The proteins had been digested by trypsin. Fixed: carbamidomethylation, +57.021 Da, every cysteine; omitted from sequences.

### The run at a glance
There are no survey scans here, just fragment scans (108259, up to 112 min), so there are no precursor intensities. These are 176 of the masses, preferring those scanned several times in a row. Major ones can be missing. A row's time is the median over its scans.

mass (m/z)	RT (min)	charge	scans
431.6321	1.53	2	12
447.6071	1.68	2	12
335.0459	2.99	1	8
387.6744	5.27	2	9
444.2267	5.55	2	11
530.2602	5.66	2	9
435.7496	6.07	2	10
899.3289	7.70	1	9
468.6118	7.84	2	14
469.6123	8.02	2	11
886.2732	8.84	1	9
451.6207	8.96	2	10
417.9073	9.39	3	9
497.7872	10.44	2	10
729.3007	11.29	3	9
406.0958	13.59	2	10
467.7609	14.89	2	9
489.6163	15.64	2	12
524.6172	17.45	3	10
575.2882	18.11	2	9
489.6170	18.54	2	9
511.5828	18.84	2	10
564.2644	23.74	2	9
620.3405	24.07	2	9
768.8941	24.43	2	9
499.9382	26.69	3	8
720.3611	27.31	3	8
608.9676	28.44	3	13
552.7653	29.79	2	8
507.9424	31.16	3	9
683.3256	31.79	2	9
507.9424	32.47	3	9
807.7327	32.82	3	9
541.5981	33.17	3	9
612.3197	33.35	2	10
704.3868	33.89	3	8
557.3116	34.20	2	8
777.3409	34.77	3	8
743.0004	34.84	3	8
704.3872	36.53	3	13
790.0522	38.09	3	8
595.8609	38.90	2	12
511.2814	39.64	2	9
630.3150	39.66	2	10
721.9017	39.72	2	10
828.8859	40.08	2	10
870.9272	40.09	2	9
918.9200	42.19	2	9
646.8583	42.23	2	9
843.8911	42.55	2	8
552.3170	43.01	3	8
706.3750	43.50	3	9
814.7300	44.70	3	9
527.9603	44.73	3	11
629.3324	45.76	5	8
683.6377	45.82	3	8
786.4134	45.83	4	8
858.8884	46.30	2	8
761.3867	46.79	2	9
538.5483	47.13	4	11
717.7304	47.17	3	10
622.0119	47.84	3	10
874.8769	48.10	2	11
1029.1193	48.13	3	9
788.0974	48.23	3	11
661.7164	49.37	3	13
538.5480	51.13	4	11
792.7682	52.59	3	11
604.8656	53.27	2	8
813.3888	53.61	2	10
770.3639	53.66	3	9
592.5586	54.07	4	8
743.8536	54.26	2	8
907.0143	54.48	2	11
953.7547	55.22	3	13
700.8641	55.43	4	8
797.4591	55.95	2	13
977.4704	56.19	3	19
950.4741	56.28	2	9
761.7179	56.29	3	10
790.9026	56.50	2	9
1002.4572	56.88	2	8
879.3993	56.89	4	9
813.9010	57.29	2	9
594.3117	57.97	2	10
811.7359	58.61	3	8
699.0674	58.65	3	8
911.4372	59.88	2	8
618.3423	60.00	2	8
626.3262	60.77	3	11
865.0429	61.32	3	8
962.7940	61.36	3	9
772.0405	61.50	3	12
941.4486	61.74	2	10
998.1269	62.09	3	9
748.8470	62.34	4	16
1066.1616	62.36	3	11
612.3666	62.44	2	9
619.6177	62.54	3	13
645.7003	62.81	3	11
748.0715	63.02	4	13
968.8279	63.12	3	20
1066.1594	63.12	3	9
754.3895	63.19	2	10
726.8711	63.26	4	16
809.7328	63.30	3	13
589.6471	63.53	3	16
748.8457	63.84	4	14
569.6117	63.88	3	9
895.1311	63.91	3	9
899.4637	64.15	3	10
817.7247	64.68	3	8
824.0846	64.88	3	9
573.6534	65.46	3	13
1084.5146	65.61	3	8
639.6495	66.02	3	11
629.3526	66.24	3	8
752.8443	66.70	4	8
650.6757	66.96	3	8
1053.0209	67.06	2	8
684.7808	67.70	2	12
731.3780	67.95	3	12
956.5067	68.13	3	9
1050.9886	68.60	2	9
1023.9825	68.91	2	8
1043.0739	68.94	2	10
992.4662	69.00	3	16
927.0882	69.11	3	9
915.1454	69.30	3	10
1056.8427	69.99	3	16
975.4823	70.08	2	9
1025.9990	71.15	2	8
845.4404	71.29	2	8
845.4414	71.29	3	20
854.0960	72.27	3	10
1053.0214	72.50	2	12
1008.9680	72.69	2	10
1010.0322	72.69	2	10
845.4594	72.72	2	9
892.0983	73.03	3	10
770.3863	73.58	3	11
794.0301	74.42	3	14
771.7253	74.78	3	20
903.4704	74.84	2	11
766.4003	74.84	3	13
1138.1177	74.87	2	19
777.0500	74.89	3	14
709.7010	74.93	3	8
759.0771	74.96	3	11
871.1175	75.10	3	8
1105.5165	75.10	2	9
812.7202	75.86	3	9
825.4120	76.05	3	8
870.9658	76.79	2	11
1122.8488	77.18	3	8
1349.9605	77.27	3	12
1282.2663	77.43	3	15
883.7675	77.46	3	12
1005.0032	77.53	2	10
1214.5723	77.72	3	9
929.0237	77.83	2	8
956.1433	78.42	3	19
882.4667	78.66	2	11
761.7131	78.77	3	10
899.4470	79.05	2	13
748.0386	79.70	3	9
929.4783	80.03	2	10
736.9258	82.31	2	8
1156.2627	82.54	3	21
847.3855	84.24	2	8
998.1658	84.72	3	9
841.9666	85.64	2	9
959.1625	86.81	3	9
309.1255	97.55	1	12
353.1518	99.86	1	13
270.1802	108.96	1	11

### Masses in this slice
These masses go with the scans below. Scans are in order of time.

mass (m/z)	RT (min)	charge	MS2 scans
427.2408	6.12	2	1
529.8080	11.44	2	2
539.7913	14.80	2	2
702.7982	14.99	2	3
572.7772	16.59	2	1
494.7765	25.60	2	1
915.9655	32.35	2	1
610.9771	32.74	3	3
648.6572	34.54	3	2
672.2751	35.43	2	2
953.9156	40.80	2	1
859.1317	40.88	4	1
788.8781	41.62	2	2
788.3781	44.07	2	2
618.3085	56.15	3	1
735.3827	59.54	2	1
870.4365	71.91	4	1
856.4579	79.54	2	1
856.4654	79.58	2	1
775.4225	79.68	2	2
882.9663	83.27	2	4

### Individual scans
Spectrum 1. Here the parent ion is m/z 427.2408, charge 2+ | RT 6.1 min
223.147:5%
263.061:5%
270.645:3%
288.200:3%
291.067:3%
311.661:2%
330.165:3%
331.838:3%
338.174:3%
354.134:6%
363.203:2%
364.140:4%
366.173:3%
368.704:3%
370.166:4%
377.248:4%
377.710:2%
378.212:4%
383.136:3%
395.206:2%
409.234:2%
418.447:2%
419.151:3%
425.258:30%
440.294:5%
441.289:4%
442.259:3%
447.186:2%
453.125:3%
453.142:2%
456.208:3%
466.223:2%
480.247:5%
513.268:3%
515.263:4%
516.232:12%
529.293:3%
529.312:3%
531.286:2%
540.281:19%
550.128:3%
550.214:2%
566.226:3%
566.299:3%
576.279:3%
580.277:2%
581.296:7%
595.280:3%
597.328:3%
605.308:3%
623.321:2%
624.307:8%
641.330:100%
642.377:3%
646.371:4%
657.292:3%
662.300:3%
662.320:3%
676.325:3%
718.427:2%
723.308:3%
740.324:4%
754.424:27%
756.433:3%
Leading candidate: LVTDHLR
Estimated probability: 50%
Fragment assignments:
y2 +LR 288.200
y3 +H 425.258
y4 +D 540.281
y4++ 270.645
y5 +T 641.330
y5-H2O 623.321
y5-NH3 624.307
internal TDH 354.134
internal DHL 366.173

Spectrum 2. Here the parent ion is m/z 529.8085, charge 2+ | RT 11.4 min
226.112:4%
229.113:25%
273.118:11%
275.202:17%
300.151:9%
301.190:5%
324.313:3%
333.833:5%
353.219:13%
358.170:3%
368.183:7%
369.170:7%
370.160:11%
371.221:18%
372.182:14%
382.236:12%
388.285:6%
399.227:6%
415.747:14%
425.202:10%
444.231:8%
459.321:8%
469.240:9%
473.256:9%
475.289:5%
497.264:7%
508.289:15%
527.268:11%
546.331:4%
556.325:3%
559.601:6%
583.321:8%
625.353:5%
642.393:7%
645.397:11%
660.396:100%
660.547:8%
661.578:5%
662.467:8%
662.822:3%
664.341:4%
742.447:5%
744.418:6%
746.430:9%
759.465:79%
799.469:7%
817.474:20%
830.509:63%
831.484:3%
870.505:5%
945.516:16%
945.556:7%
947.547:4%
Leading candidate: LDAVSNALKK
Estimated probability: 99%
Fragment assignments:
y2 +KK 275.202
y3 +L 388.285
y4 +A 459.321
y6 +SN 660.396
y7 +V 759.465
y8 +A 830.509
y8++ 415.747
y9 +D 945.516
b2 +LD 229.113
b3 +A 300.151
b4 +V 399.227
y6-H2O 642.393
y7-NH3 742.447
internal SNA 273.118
internal AVSN 372.182

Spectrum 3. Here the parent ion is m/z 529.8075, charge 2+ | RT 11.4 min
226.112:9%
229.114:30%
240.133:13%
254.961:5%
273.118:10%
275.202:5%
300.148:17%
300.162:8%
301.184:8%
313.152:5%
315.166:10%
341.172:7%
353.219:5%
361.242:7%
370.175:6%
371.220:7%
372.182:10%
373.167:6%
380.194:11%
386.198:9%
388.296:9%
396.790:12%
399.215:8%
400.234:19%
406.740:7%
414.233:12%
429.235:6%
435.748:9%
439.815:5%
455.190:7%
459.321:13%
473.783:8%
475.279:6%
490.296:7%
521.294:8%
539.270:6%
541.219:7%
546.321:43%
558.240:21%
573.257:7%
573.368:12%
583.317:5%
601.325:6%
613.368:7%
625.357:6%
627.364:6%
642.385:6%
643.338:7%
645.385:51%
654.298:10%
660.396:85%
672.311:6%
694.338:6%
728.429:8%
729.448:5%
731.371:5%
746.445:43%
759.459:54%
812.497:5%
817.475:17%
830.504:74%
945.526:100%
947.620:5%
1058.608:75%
The same precursor as scan 2 and at about the same time. Shared peaks include scan 2's b2, b3, y2, y4, y6, y7, y8 and y9.
Leading candidate: LDAVSNALKK
Estimated probability: 99%
Fragment assignments:
y2 +KK 275.202
y3 +L 388.296
y4 +A 459.321
y5 +N 573.368
y6 +S 660.396
y7 +V 759.459
y8 +A 830.504
y9 +D 945.526
b2 +LD 229.114
b3 +A 300.148
b4 +V 399.215
y6-H2O 642.385
y8-H2O 812.497
b7-NH3 654.298
precursor-NH3++ 521.294
precursor 1058.608
internal SNA 273.118
internal AVSN 372.182
internal DAVS 373.167
internal SNAL 386.198

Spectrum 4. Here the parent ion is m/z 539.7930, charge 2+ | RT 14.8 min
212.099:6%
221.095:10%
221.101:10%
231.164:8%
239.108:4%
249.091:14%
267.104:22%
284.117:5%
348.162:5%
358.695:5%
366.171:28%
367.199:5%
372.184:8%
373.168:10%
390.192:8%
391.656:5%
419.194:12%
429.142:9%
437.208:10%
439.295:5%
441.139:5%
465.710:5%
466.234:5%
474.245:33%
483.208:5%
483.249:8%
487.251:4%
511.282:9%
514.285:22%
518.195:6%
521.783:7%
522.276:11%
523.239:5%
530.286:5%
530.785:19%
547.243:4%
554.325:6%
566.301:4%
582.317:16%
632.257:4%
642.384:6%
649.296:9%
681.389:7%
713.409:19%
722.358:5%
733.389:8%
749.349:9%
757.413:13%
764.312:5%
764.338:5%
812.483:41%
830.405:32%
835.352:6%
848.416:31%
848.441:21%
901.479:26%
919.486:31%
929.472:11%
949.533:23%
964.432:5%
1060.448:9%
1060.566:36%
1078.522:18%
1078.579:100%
Leading candidate: EHVAKPADVL
Estimated probability: 99%
Fragment assignments:
y2 +VL 231.164
y5 +PAD 514.285
y7 +AK 713.409
y8 +V 812.483
y9 +H 949.533
b2 +EH 267.104
b3 +V 366.171
b4 +A 437.208
b7 +KPA 733.389
b7++ 367.199
b8 +D 848.416
b9++ +V 474.245
b3-H2O 348.162
b4-H2O 419.194
b8-H2O 830.405
b9-H2O 929.472
a2 239.108
precursor-H2O++ 530.785
precursor 1078.579

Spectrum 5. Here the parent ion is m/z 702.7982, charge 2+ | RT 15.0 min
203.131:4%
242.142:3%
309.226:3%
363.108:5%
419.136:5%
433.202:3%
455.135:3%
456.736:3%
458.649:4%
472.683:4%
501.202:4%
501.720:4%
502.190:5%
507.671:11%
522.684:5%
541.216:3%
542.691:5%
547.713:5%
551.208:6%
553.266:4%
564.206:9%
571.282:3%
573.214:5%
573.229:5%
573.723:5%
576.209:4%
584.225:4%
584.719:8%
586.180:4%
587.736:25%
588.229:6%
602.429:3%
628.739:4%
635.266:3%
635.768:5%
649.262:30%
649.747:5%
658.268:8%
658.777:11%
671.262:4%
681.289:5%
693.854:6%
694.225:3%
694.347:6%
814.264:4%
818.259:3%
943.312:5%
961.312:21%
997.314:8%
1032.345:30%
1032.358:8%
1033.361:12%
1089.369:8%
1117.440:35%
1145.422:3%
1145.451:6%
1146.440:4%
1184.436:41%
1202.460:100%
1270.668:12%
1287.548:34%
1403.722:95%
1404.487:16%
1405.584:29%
Leading candidate: unidentified

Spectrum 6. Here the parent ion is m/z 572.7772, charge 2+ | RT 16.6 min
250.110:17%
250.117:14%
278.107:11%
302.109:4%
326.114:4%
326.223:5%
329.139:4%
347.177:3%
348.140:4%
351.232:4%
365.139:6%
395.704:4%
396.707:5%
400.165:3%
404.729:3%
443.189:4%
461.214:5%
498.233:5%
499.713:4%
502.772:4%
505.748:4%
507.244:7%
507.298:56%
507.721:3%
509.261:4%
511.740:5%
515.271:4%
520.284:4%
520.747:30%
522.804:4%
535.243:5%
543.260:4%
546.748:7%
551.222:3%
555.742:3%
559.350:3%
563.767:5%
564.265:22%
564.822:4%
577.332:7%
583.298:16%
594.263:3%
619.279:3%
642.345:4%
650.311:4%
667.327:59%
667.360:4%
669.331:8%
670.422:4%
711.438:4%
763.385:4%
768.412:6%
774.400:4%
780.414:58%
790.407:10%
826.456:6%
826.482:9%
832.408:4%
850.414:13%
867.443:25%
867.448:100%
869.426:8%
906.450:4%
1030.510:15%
Leading candidate: NYSLCGFKR
Estimated probability: 99%
Fragment assignments:
y4 507.298
y5 +C 667.327
y6 +L 780.414
y7 +S 867.448
y8 +Y 1030.510
b2 +NY 278.107
b3 +S 365.139
y5-NH3 650.311
y6-NH3 763.385
y7-NH3 850.414
y8-NH3++ 507.244
a2 250.117
precursor-H2O++ 563.767
precursor-NH3++ 564.265

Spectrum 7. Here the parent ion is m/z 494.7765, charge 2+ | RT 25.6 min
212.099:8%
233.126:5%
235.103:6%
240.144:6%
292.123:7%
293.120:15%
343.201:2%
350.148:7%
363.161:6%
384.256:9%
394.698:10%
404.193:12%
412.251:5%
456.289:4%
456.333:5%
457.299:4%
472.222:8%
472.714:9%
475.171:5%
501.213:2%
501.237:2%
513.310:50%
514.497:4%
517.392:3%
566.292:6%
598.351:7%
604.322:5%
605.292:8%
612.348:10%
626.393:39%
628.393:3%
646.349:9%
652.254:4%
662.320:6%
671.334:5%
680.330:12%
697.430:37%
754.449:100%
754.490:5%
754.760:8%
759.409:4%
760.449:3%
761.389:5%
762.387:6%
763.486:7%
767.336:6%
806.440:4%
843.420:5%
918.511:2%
Leading candidate: AYGAIGIAPR
Estimated probability: 99%
Fragment assignments:
y4 456.289
y5 +G 513.310
y6 +I 626.393
y7 +A 697.430
y8 +G 754.449
b2 +AY 235.103
b3 +G 292.123
b4 +A 363.161
b7 +IGI 646.349

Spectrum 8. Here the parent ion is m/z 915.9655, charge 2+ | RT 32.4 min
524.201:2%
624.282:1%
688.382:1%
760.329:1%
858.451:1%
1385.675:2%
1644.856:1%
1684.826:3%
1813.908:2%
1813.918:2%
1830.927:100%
Leading candidate: DAHEAVHNAVVLEEVAK
Estimated probability: 90%
Fragment assignments:
y6 688.382
y15 1644.856
y16++ +A 858.451
b5 524.201
b7 +VH 760.329
b13 1385.675
b16 +EVA 1684.826
precursor 1830.927

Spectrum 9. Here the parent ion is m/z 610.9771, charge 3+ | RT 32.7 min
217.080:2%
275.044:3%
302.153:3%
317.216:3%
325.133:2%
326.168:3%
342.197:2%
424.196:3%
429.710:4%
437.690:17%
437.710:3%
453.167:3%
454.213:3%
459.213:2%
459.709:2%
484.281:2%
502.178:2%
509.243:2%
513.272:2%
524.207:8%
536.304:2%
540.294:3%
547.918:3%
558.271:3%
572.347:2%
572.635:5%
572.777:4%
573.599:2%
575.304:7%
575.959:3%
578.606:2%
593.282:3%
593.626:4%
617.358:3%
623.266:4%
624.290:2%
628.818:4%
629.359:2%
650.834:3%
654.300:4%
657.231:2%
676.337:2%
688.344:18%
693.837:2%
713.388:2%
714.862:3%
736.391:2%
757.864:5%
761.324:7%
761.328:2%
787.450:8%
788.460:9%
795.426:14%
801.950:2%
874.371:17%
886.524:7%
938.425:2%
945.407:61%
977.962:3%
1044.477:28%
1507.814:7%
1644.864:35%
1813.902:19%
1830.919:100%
Leading candidate: DAHEAVHNAVVLEEVAK
Estimated probability: 99%
Fragment assignments:
y3 +VAK 317.216
y5 +EE 575.304
y7 +VL 787.450
y8 +V 886.524
y10++ +NA 536.304
y14 1507.814
y15 +H 1644.864
y16+++ +A 572.635
b4 453.167
b5 +A 524.207
b6 +V 623.266
b8 +HN 874.371
b8++ 437.690
b9 +A 945.407
b10 +V 1044.477
b12++ +VL 628.818
b14++ +EE 757.864
y5-NH3 558.271
precursor 1830.919
internal VLE 342.197

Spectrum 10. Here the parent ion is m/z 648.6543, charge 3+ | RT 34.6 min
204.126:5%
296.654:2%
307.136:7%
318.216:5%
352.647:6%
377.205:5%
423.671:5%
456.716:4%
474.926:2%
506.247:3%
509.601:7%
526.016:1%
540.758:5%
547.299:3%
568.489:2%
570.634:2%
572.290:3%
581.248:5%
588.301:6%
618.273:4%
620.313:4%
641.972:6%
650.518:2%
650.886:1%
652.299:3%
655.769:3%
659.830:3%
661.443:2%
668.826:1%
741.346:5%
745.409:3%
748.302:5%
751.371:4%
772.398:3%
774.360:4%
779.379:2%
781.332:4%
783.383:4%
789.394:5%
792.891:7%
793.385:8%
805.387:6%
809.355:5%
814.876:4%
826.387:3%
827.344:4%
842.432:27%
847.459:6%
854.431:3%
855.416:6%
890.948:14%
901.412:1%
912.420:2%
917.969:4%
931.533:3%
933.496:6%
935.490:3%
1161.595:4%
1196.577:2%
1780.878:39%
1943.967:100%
Leading candidate: YPVTQGHEVSGEITELGK
Estimated probability: 90%
Fragment assignments:
y5 547.299
y9 933.496
y11 +EV 1161.595
y15++ 792.891
y16++ +V 842.432
y17 +P 1780.878
y17++ 890.948
b7 783.383
b8 +E 912.420
b8++ 456.716
b9++ +V 506.247
y7-NH3 772.398
y11-H2O++ 572.290
b10-H2O++ 540.758
b14-NH3++ 741.346
b15-H2O++ 805.387
precursor 1943.967
internal PVTQGH 620.313
y15++ iso1 793.385

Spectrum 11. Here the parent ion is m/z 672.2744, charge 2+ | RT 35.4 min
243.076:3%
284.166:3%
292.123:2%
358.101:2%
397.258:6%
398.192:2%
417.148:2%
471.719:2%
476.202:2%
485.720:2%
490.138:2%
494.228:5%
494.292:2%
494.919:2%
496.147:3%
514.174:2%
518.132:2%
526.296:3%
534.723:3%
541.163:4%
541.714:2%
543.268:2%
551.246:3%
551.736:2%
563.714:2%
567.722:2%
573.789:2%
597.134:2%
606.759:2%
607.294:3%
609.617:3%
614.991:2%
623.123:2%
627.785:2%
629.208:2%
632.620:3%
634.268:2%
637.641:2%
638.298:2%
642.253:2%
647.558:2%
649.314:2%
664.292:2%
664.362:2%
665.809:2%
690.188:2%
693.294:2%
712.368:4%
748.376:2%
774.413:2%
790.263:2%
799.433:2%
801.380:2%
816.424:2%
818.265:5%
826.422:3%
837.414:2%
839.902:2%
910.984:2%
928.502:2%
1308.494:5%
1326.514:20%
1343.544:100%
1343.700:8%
Leading candidate: (pyro)-QMDCNWELHK
Estimated probability: 90%
Fragment assignments:
y2 +HK 284.166
y3 +L 397.258
y4 +E 526.296
y5 +W 712.368
y6 +N 826.422
y8++ +DC 551.246
b2 +(pyro)-QM 243.076
b3 +D 358.101
b4 +C 518.132
b6 +NW 818.265
a4 490.138
a6 790.263
precursor 1343.544

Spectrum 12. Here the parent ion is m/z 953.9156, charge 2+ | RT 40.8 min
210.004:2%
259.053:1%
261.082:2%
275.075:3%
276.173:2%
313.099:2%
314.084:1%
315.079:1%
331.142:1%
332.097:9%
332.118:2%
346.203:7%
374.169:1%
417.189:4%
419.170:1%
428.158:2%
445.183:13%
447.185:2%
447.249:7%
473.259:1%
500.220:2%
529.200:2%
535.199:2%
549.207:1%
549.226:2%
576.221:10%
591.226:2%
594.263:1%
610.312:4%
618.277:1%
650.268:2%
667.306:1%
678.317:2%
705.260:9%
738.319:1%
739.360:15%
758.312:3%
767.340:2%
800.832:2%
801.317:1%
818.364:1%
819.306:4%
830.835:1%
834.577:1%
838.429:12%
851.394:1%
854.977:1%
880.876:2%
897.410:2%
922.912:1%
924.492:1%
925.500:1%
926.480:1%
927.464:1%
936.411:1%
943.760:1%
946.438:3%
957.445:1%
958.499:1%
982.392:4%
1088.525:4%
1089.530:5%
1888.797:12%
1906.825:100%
Leading candidate: NCGLMENYSVEYTAQK
Estimated probability: 99%
Fragment assignments:
y3 +AQK 346.203
y4 +T 447.249
y5 +Y 610.312
y6 +E 739.360
y7 +V 838.429
y9 +YS 1088.525
b2 +NC 275.075
b3 +G 332.097
b4 +L 445.183
b5 +M 576.221
b6 +E 705.260
b7 +N 819.306
b8 +Y 982.392
b3-H2O 314.084
b3-NH3 315.079
b4-NH3 428.158
b7-H2O 801.317
a4 417.189
precursor 1906.825
internal CGL 331.142
internal LME 374.169
y9 iso1 1089.530

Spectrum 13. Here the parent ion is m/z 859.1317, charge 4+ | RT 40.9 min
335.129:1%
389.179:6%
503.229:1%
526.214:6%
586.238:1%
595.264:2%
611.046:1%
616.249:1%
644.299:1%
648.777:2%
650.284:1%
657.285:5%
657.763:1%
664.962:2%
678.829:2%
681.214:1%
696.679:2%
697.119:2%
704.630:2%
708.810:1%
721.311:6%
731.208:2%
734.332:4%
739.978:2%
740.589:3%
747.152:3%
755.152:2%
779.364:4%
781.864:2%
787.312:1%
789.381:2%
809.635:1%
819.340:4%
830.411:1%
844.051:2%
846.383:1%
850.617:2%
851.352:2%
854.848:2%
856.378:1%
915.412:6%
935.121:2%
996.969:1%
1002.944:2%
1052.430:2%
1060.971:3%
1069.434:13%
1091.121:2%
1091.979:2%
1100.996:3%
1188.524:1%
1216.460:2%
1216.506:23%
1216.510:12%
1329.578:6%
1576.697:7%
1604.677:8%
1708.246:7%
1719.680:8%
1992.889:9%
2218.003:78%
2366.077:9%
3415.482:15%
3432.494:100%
Leading candidate: ASHLCSYSYFPQYNGTSDDGINANKPDGQAR
Estimated probability: 60%
Fragment assignments:
y15++ 779.364
y18++ +NGT 915.412
y19 +Y 1992.889
y19+++ 664.962
y20++ +Q 1060.971
y21 +P 2218.003
b7 819.340
b9 +SY 1069.434
b10 +F 1216.510
b11++ +P 657.285
b12++ +Q 721.311
b13 +Y 1604.677
y21-NH3++ 1100.996
b9-H2O++ 526.214
b14-NH3++ 851.352
internal PQY 389.179

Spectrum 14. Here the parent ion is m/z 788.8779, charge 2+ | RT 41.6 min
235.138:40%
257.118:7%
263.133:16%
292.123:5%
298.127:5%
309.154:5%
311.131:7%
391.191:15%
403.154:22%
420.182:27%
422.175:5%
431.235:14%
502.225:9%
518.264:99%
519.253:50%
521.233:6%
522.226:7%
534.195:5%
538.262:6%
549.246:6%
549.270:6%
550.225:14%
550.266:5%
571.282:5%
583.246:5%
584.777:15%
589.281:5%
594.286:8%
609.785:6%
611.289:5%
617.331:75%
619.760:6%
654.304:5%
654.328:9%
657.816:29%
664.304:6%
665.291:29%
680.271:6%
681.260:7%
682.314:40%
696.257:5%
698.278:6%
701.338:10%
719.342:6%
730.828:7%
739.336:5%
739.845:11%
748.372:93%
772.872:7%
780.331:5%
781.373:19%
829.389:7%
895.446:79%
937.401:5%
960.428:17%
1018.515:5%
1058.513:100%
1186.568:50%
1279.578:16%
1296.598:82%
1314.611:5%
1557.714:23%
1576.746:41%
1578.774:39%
Leading candidate: VYQQYFMVSNAAR
Estimated probability: 99%
Fragment assignments:
y4 431.235
y5 +S 518.264
y6 +V 617.331
y7 +M 748.372
y8 +F 895.446
y9 +Y 1058.513
y10 +Q 1186.568
y11 +Q 1314.611
y11++ 657.816
y12++ +Y 739.336
b2 +VY 263.133
b3 +Q 391.191
b4 +Q 519.253
b5 +Y 682.314
b6 +F 829.389
b7 +M 960.428
y9-NH3++ 521.233
y10-H2O++ 584.777
y11-H2O 1296.598
y12-NH3++ 730.828
b4-NH3 502.225
b5-H2O 664.304
b5-NH3 665.291
a2 235.138
precursor 1576.746
internal YQQY 583.246

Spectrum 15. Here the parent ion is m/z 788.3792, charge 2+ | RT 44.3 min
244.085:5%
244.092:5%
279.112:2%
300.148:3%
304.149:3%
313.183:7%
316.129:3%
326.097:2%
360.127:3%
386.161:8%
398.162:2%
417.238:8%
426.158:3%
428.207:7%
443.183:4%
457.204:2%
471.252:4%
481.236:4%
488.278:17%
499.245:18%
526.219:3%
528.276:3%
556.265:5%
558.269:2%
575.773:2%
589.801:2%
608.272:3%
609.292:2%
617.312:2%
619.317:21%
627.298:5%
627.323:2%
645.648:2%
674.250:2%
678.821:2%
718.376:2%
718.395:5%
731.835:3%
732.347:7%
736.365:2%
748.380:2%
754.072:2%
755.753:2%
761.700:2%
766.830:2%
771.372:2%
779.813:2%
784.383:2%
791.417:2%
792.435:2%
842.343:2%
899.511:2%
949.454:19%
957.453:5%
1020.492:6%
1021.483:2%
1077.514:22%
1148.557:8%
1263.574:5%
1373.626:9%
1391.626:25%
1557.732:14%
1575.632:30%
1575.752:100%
Leading candidate: IAQDAGACAVMALER
Estimated probability: 99%
Fragment assignments:
y3 +LER 417.238
y4 +A 488.278
y5 +M 619.317
y6 +V 718.395
y8 +CA 949.454
y9 +A 1020.492
y10 +G 1077.514
y11 +A 1148.557
y12 +D 1263.574
y13 +Q 1391.626
y14++ +A 731.835
b3 +IAQ 313.183
b4 +D 428.207
b5 +A 499.245
b6 +G 556.265
b7 +A 627.298
b10 +CAV 957.453
y4-NH3 471.252
y13-H2O 1373.626
b5-H2O 481.236
b7-H2O 609.292
a6 528.276
precursor 1575.752
internal QD 244.092
internal AGAC 360.127
internal AQDA 386.161

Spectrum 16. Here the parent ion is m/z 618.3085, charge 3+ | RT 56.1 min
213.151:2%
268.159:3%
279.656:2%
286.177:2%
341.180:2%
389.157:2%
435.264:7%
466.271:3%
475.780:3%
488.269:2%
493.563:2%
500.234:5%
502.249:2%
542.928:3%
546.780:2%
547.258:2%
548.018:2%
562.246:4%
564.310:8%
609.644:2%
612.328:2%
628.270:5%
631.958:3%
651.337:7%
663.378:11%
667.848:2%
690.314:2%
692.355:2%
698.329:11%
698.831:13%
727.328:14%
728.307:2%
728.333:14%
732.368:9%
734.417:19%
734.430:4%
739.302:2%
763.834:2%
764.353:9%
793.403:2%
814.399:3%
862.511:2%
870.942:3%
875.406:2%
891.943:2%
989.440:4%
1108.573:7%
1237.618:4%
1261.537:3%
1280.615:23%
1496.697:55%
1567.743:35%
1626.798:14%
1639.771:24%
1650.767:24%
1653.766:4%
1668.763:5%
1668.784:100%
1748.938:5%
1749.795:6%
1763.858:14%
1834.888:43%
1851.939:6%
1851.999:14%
Leading candidate: ALTATDGDMDKAVEFLR
Estimated probability: 99%
Fragment assignments:
y3 +FLR 435.264
y4 +E 564.310
y5 +V 663.378
y6 +A 734.417
y7 +K 862.511
y9 +MD 1108.573
y11 +GD 1280.615
y12++ +D 698.329
y13 +T 1496.697
y14 +A 1567.743
y15 +T 1668.784
b3 +ALT 286.177
y15-H2O 1650.767
y16-H2O 1763.858
b8-H2O 727.328
y12++ iso1 698.831

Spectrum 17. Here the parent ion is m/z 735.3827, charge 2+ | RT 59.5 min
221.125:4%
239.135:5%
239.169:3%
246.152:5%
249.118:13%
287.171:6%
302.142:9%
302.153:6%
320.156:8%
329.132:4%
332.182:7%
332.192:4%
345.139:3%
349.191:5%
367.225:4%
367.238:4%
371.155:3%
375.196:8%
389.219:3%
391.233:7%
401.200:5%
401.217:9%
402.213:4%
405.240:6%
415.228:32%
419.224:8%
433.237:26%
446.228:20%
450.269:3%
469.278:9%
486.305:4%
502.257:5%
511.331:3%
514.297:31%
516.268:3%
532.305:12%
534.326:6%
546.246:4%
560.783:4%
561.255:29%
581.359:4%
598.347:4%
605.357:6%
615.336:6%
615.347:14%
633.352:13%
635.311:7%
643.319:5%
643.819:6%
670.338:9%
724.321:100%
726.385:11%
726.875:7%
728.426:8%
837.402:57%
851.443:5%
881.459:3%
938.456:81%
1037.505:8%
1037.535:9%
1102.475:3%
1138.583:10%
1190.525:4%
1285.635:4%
Leading candidate: IAFTVTIYDAEAR
Estimated probability: 99%
Fragment assignments:
y2 +AR 246.152
y3 +E 375.196
y4 +A 446.228
y5 +D 561.255
y6 +Y 724.321
y7 +I 837.402
y8 +T 938.456
y9 +V 1037.535
y10 +T 1138.583
y11 +F 1285.635
y11++ 643.319
b3 +IAF 332.192
b4 +T 433.237
b5 +V 532.305
b6 +T 633.352
y10-H2O++ 560.783
y12-NH3++ 670.338
b4-H2O 415.228
b5-H2O 514.297
b6-H2O 615.347
b7-H2O 728.426
a6 605.357
precursor-H2O++ 726.385
precursor-NH3++ 726.875
internal AFT 320.156
internal AFTV 419.224
y11++ iso1 643.819

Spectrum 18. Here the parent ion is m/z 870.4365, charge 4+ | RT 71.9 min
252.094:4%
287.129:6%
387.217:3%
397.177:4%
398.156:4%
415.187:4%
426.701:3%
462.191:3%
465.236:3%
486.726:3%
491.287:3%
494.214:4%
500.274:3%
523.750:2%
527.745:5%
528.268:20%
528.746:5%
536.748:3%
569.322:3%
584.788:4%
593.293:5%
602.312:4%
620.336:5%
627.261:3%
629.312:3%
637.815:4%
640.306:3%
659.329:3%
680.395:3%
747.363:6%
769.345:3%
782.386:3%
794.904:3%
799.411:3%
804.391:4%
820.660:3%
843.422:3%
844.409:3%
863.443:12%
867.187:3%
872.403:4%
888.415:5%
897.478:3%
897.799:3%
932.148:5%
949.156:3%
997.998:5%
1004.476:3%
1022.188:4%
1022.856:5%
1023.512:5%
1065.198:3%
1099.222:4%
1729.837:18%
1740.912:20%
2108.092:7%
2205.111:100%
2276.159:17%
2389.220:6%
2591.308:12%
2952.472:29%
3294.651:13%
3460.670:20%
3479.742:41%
Leading candidate: GQTQICTVTTLAPLTEAQRLDGLDEFETSKR
Estimated probability: 90%
Fragment assignments:
y4 491.287
y5 +E 620.336
y17++ 997.998
y18 +L 2108.092
y19 +P 2205.111
y20 +A 2276.159
y21 +L 2389.220
y23 +TT 2591.308
y24+++ +V 897.478
y27+++ +ICT 1022.188
b4 415.187
b5 +I 528.268
b8 +CTV 888.415
y11-NH3++ 640.306
b4-H2O 397.177

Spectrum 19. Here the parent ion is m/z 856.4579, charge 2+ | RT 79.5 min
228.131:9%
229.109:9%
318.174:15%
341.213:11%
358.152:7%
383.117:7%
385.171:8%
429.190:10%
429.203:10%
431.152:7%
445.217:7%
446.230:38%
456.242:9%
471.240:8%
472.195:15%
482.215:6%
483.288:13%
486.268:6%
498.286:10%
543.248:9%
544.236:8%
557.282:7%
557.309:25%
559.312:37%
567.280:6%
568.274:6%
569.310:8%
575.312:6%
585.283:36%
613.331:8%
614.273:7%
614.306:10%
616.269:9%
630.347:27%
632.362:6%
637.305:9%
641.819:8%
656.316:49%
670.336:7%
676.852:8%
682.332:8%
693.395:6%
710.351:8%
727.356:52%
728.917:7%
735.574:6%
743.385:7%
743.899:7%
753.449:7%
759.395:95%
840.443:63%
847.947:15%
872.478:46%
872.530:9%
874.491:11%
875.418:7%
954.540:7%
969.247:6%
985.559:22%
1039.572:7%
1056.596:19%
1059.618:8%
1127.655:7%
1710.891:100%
Leading candidate: GGIIDEAALIEALQNGK
Estimated probability: 99%
Fragment assignments:
y3 +NGK 318.174
y4 +Q 446.230
y5 +L 559.312
y6 +A 630.347
y7 +E 759.395
y8 +I 872.478
y9 +L 985.559
y10 +A 1056.596
b3 +GGI 228.131
b4 +I 341.213
b5 +D 456.242
b6 +E 585.283
b7 +A 656.316
b8 +A 727.356
b9 +L 840.443
y4-NH3 429.203
y6-NH3 613.331
y10-NH3 1039.572
b6-H2O 567.280
precursor-NH3++ 847.947
internal IIDE 471.240

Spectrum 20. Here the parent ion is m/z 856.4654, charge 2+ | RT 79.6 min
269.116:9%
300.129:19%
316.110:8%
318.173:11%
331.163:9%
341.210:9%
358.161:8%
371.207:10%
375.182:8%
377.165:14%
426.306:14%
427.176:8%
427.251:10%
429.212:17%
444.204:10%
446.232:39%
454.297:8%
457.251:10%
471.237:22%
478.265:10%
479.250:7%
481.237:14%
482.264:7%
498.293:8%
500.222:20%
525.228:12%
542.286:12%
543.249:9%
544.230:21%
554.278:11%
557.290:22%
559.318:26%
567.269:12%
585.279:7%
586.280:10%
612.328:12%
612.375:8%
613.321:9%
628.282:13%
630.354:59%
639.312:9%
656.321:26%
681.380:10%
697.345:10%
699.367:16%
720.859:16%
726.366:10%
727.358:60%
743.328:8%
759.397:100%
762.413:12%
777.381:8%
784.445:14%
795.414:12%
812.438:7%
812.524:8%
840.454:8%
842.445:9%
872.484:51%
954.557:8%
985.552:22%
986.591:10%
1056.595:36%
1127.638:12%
Same precursor as scan 19 and at about the same time. Shared peaks include scan 19's y3, y4, y5, y6, y7, y8, y9 and y10.
Leading candidate: GGIIDEAALIEALQNGK
Estimated probability: 99%
Fragment assignments:
y3 +NGK 318.173
y4 +Q 446.232
y5 +L 559.318
y6 +A 630.354
y7 +E 759.397
y8 +I 872.484
y9 +L 985.552
y10 +A 1056.595
y11 +A 1127.638
b4 341.210
b6 +DE 585.279
b7 +A 656.321
b8 +A 727.358
b9 +L 840.454
y4-NH3 429.212
y5-NH3 542.286
y6-NH3 613.321
b6-H2O 567.269
a6 557.290
a8 699.367
internal QNG 300.129
internal DEA 316.110
internal IDE 358.161
internal ALIE 427.251

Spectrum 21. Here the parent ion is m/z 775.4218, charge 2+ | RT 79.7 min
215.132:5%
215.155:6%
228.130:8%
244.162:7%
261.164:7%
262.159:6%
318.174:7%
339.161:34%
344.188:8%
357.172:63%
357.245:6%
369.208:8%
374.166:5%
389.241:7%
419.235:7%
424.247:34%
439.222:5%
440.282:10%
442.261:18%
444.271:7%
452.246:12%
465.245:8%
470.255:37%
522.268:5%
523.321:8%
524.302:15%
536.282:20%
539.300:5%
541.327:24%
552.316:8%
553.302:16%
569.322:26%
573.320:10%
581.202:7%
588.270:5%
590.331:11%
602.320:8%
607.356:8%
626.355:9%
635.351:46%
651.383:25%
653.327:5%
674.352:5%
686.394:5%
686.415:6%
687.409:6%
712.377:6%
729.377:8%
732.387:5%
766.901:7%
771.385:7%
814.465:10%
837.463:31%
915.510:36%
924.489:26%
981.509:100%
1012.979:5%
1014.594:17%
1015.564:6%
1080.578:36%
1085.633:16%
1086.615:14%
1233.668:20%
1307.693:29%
Leading candidate: EINLVGSWVYTLR
Estimated probability: 99%
Fragment assignments:
y3 +TLR 389.241
y4 +Y 552.316
y5 +V 651.383
y6 +W 837.463
y6++ 419.235
y7 +S 924.489
y8 +G 981.509
y9 +V 1080.578
y11 +NL 1307.693
b3 +EIN 357.172
b4 +L 470.255
b5 +V 569.322
b6 +G 626.355
b3-H2O 339.161
b4-H2O 452.246
a4 442.261
precursor-NH3++ 766.901
internal INLV 440.282

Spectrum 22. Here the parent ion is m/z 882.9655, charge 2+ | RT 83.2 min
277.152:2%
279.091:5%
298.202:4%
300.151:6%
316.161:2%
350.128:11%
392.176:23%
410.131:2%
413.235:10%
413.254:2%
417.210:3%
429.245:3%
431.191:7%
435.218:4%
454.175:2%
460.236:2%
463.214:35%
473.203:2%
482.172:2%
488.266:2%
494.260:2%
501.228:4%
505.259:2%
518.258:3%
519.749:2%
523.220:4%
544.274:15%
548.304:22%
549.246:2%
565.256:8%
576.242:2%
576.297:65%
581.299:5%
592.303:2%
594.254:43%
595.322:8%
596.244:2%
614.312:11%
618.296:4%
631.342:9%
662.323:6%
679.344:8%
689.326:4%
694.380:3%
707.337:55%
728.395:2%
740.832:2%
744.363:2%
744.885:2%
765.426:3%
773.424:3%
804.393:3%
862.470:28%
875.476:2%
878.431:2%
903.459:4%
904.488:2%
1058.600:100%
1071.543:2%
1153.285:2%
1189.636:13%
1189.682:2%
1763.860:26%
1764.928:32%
Leading candidate: IYDALMPVPALSFATR
Estimated probability: 99%
Fragment assignments:
y4 494.260
y5 +S 581.299
y6 +L 694.380
y7 +A 765.426
y8 +P 862.470
y10 +PV 1058.600
y11 +M 1189.636
y11++ 595.322
y14++ +DAL 744.885
b2 +IY 277.152
b3 +D 392.176
b4 +A 463.214
b5 +L 576.297
b6 +M 707.337
b7 +P 804.393
b8 +V 903.459
b10 +PA 1071.543
b6-H2O 689.326
a4 435.218
a5 548.304
a6 679.344
precursor 1764.928
internal DAL 300.151
internal YDA 350.128
internal DALM 431.191

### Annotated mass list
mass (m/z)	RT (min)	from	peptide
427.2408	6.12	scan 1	LVTDHLR (uncertain)
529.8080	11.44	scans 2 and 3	LDAVSNALKK
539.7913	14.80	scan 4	EHVAKPADVL
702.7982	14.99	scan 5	no label
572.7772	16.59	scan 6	NYSLCGFKR
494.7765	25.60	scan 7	AYGAIGIAPR
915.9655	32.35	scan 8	DAHEAVHNAVVLEEVAK
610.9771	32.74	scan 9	DAHEAVHNAVVLEEVAK
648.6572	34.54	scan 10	YPVTQGHEVSGEITELGK
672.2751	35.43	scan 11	(pyro)-QMDCNWELHK
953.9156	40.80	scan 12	NCGLMENYSVEYTAQK
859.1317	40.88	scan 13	ASHLCSYSYFPQYNGTSDDGINANKPDGQAR (uncertain)
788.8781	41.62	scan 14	VYQQYFMVSNAAR
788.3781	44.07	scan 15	IAQDAGACAVMALER
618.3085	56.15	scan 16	ALTATDGDMDKAVEFLR
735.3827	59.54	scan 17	IAFTVTIYDAEAR
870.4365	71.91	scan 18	GQTQICTVTTLAPLTEAQRLDGLDEFETSKR
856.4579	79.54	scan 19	GGIIDEAALIEALQNGK
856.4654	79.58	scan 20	GGIIDEAALIEALQNGK
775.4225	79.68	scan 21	EINLVGSWVYTLR
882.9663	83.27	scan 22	IYDALMPVPALSFATR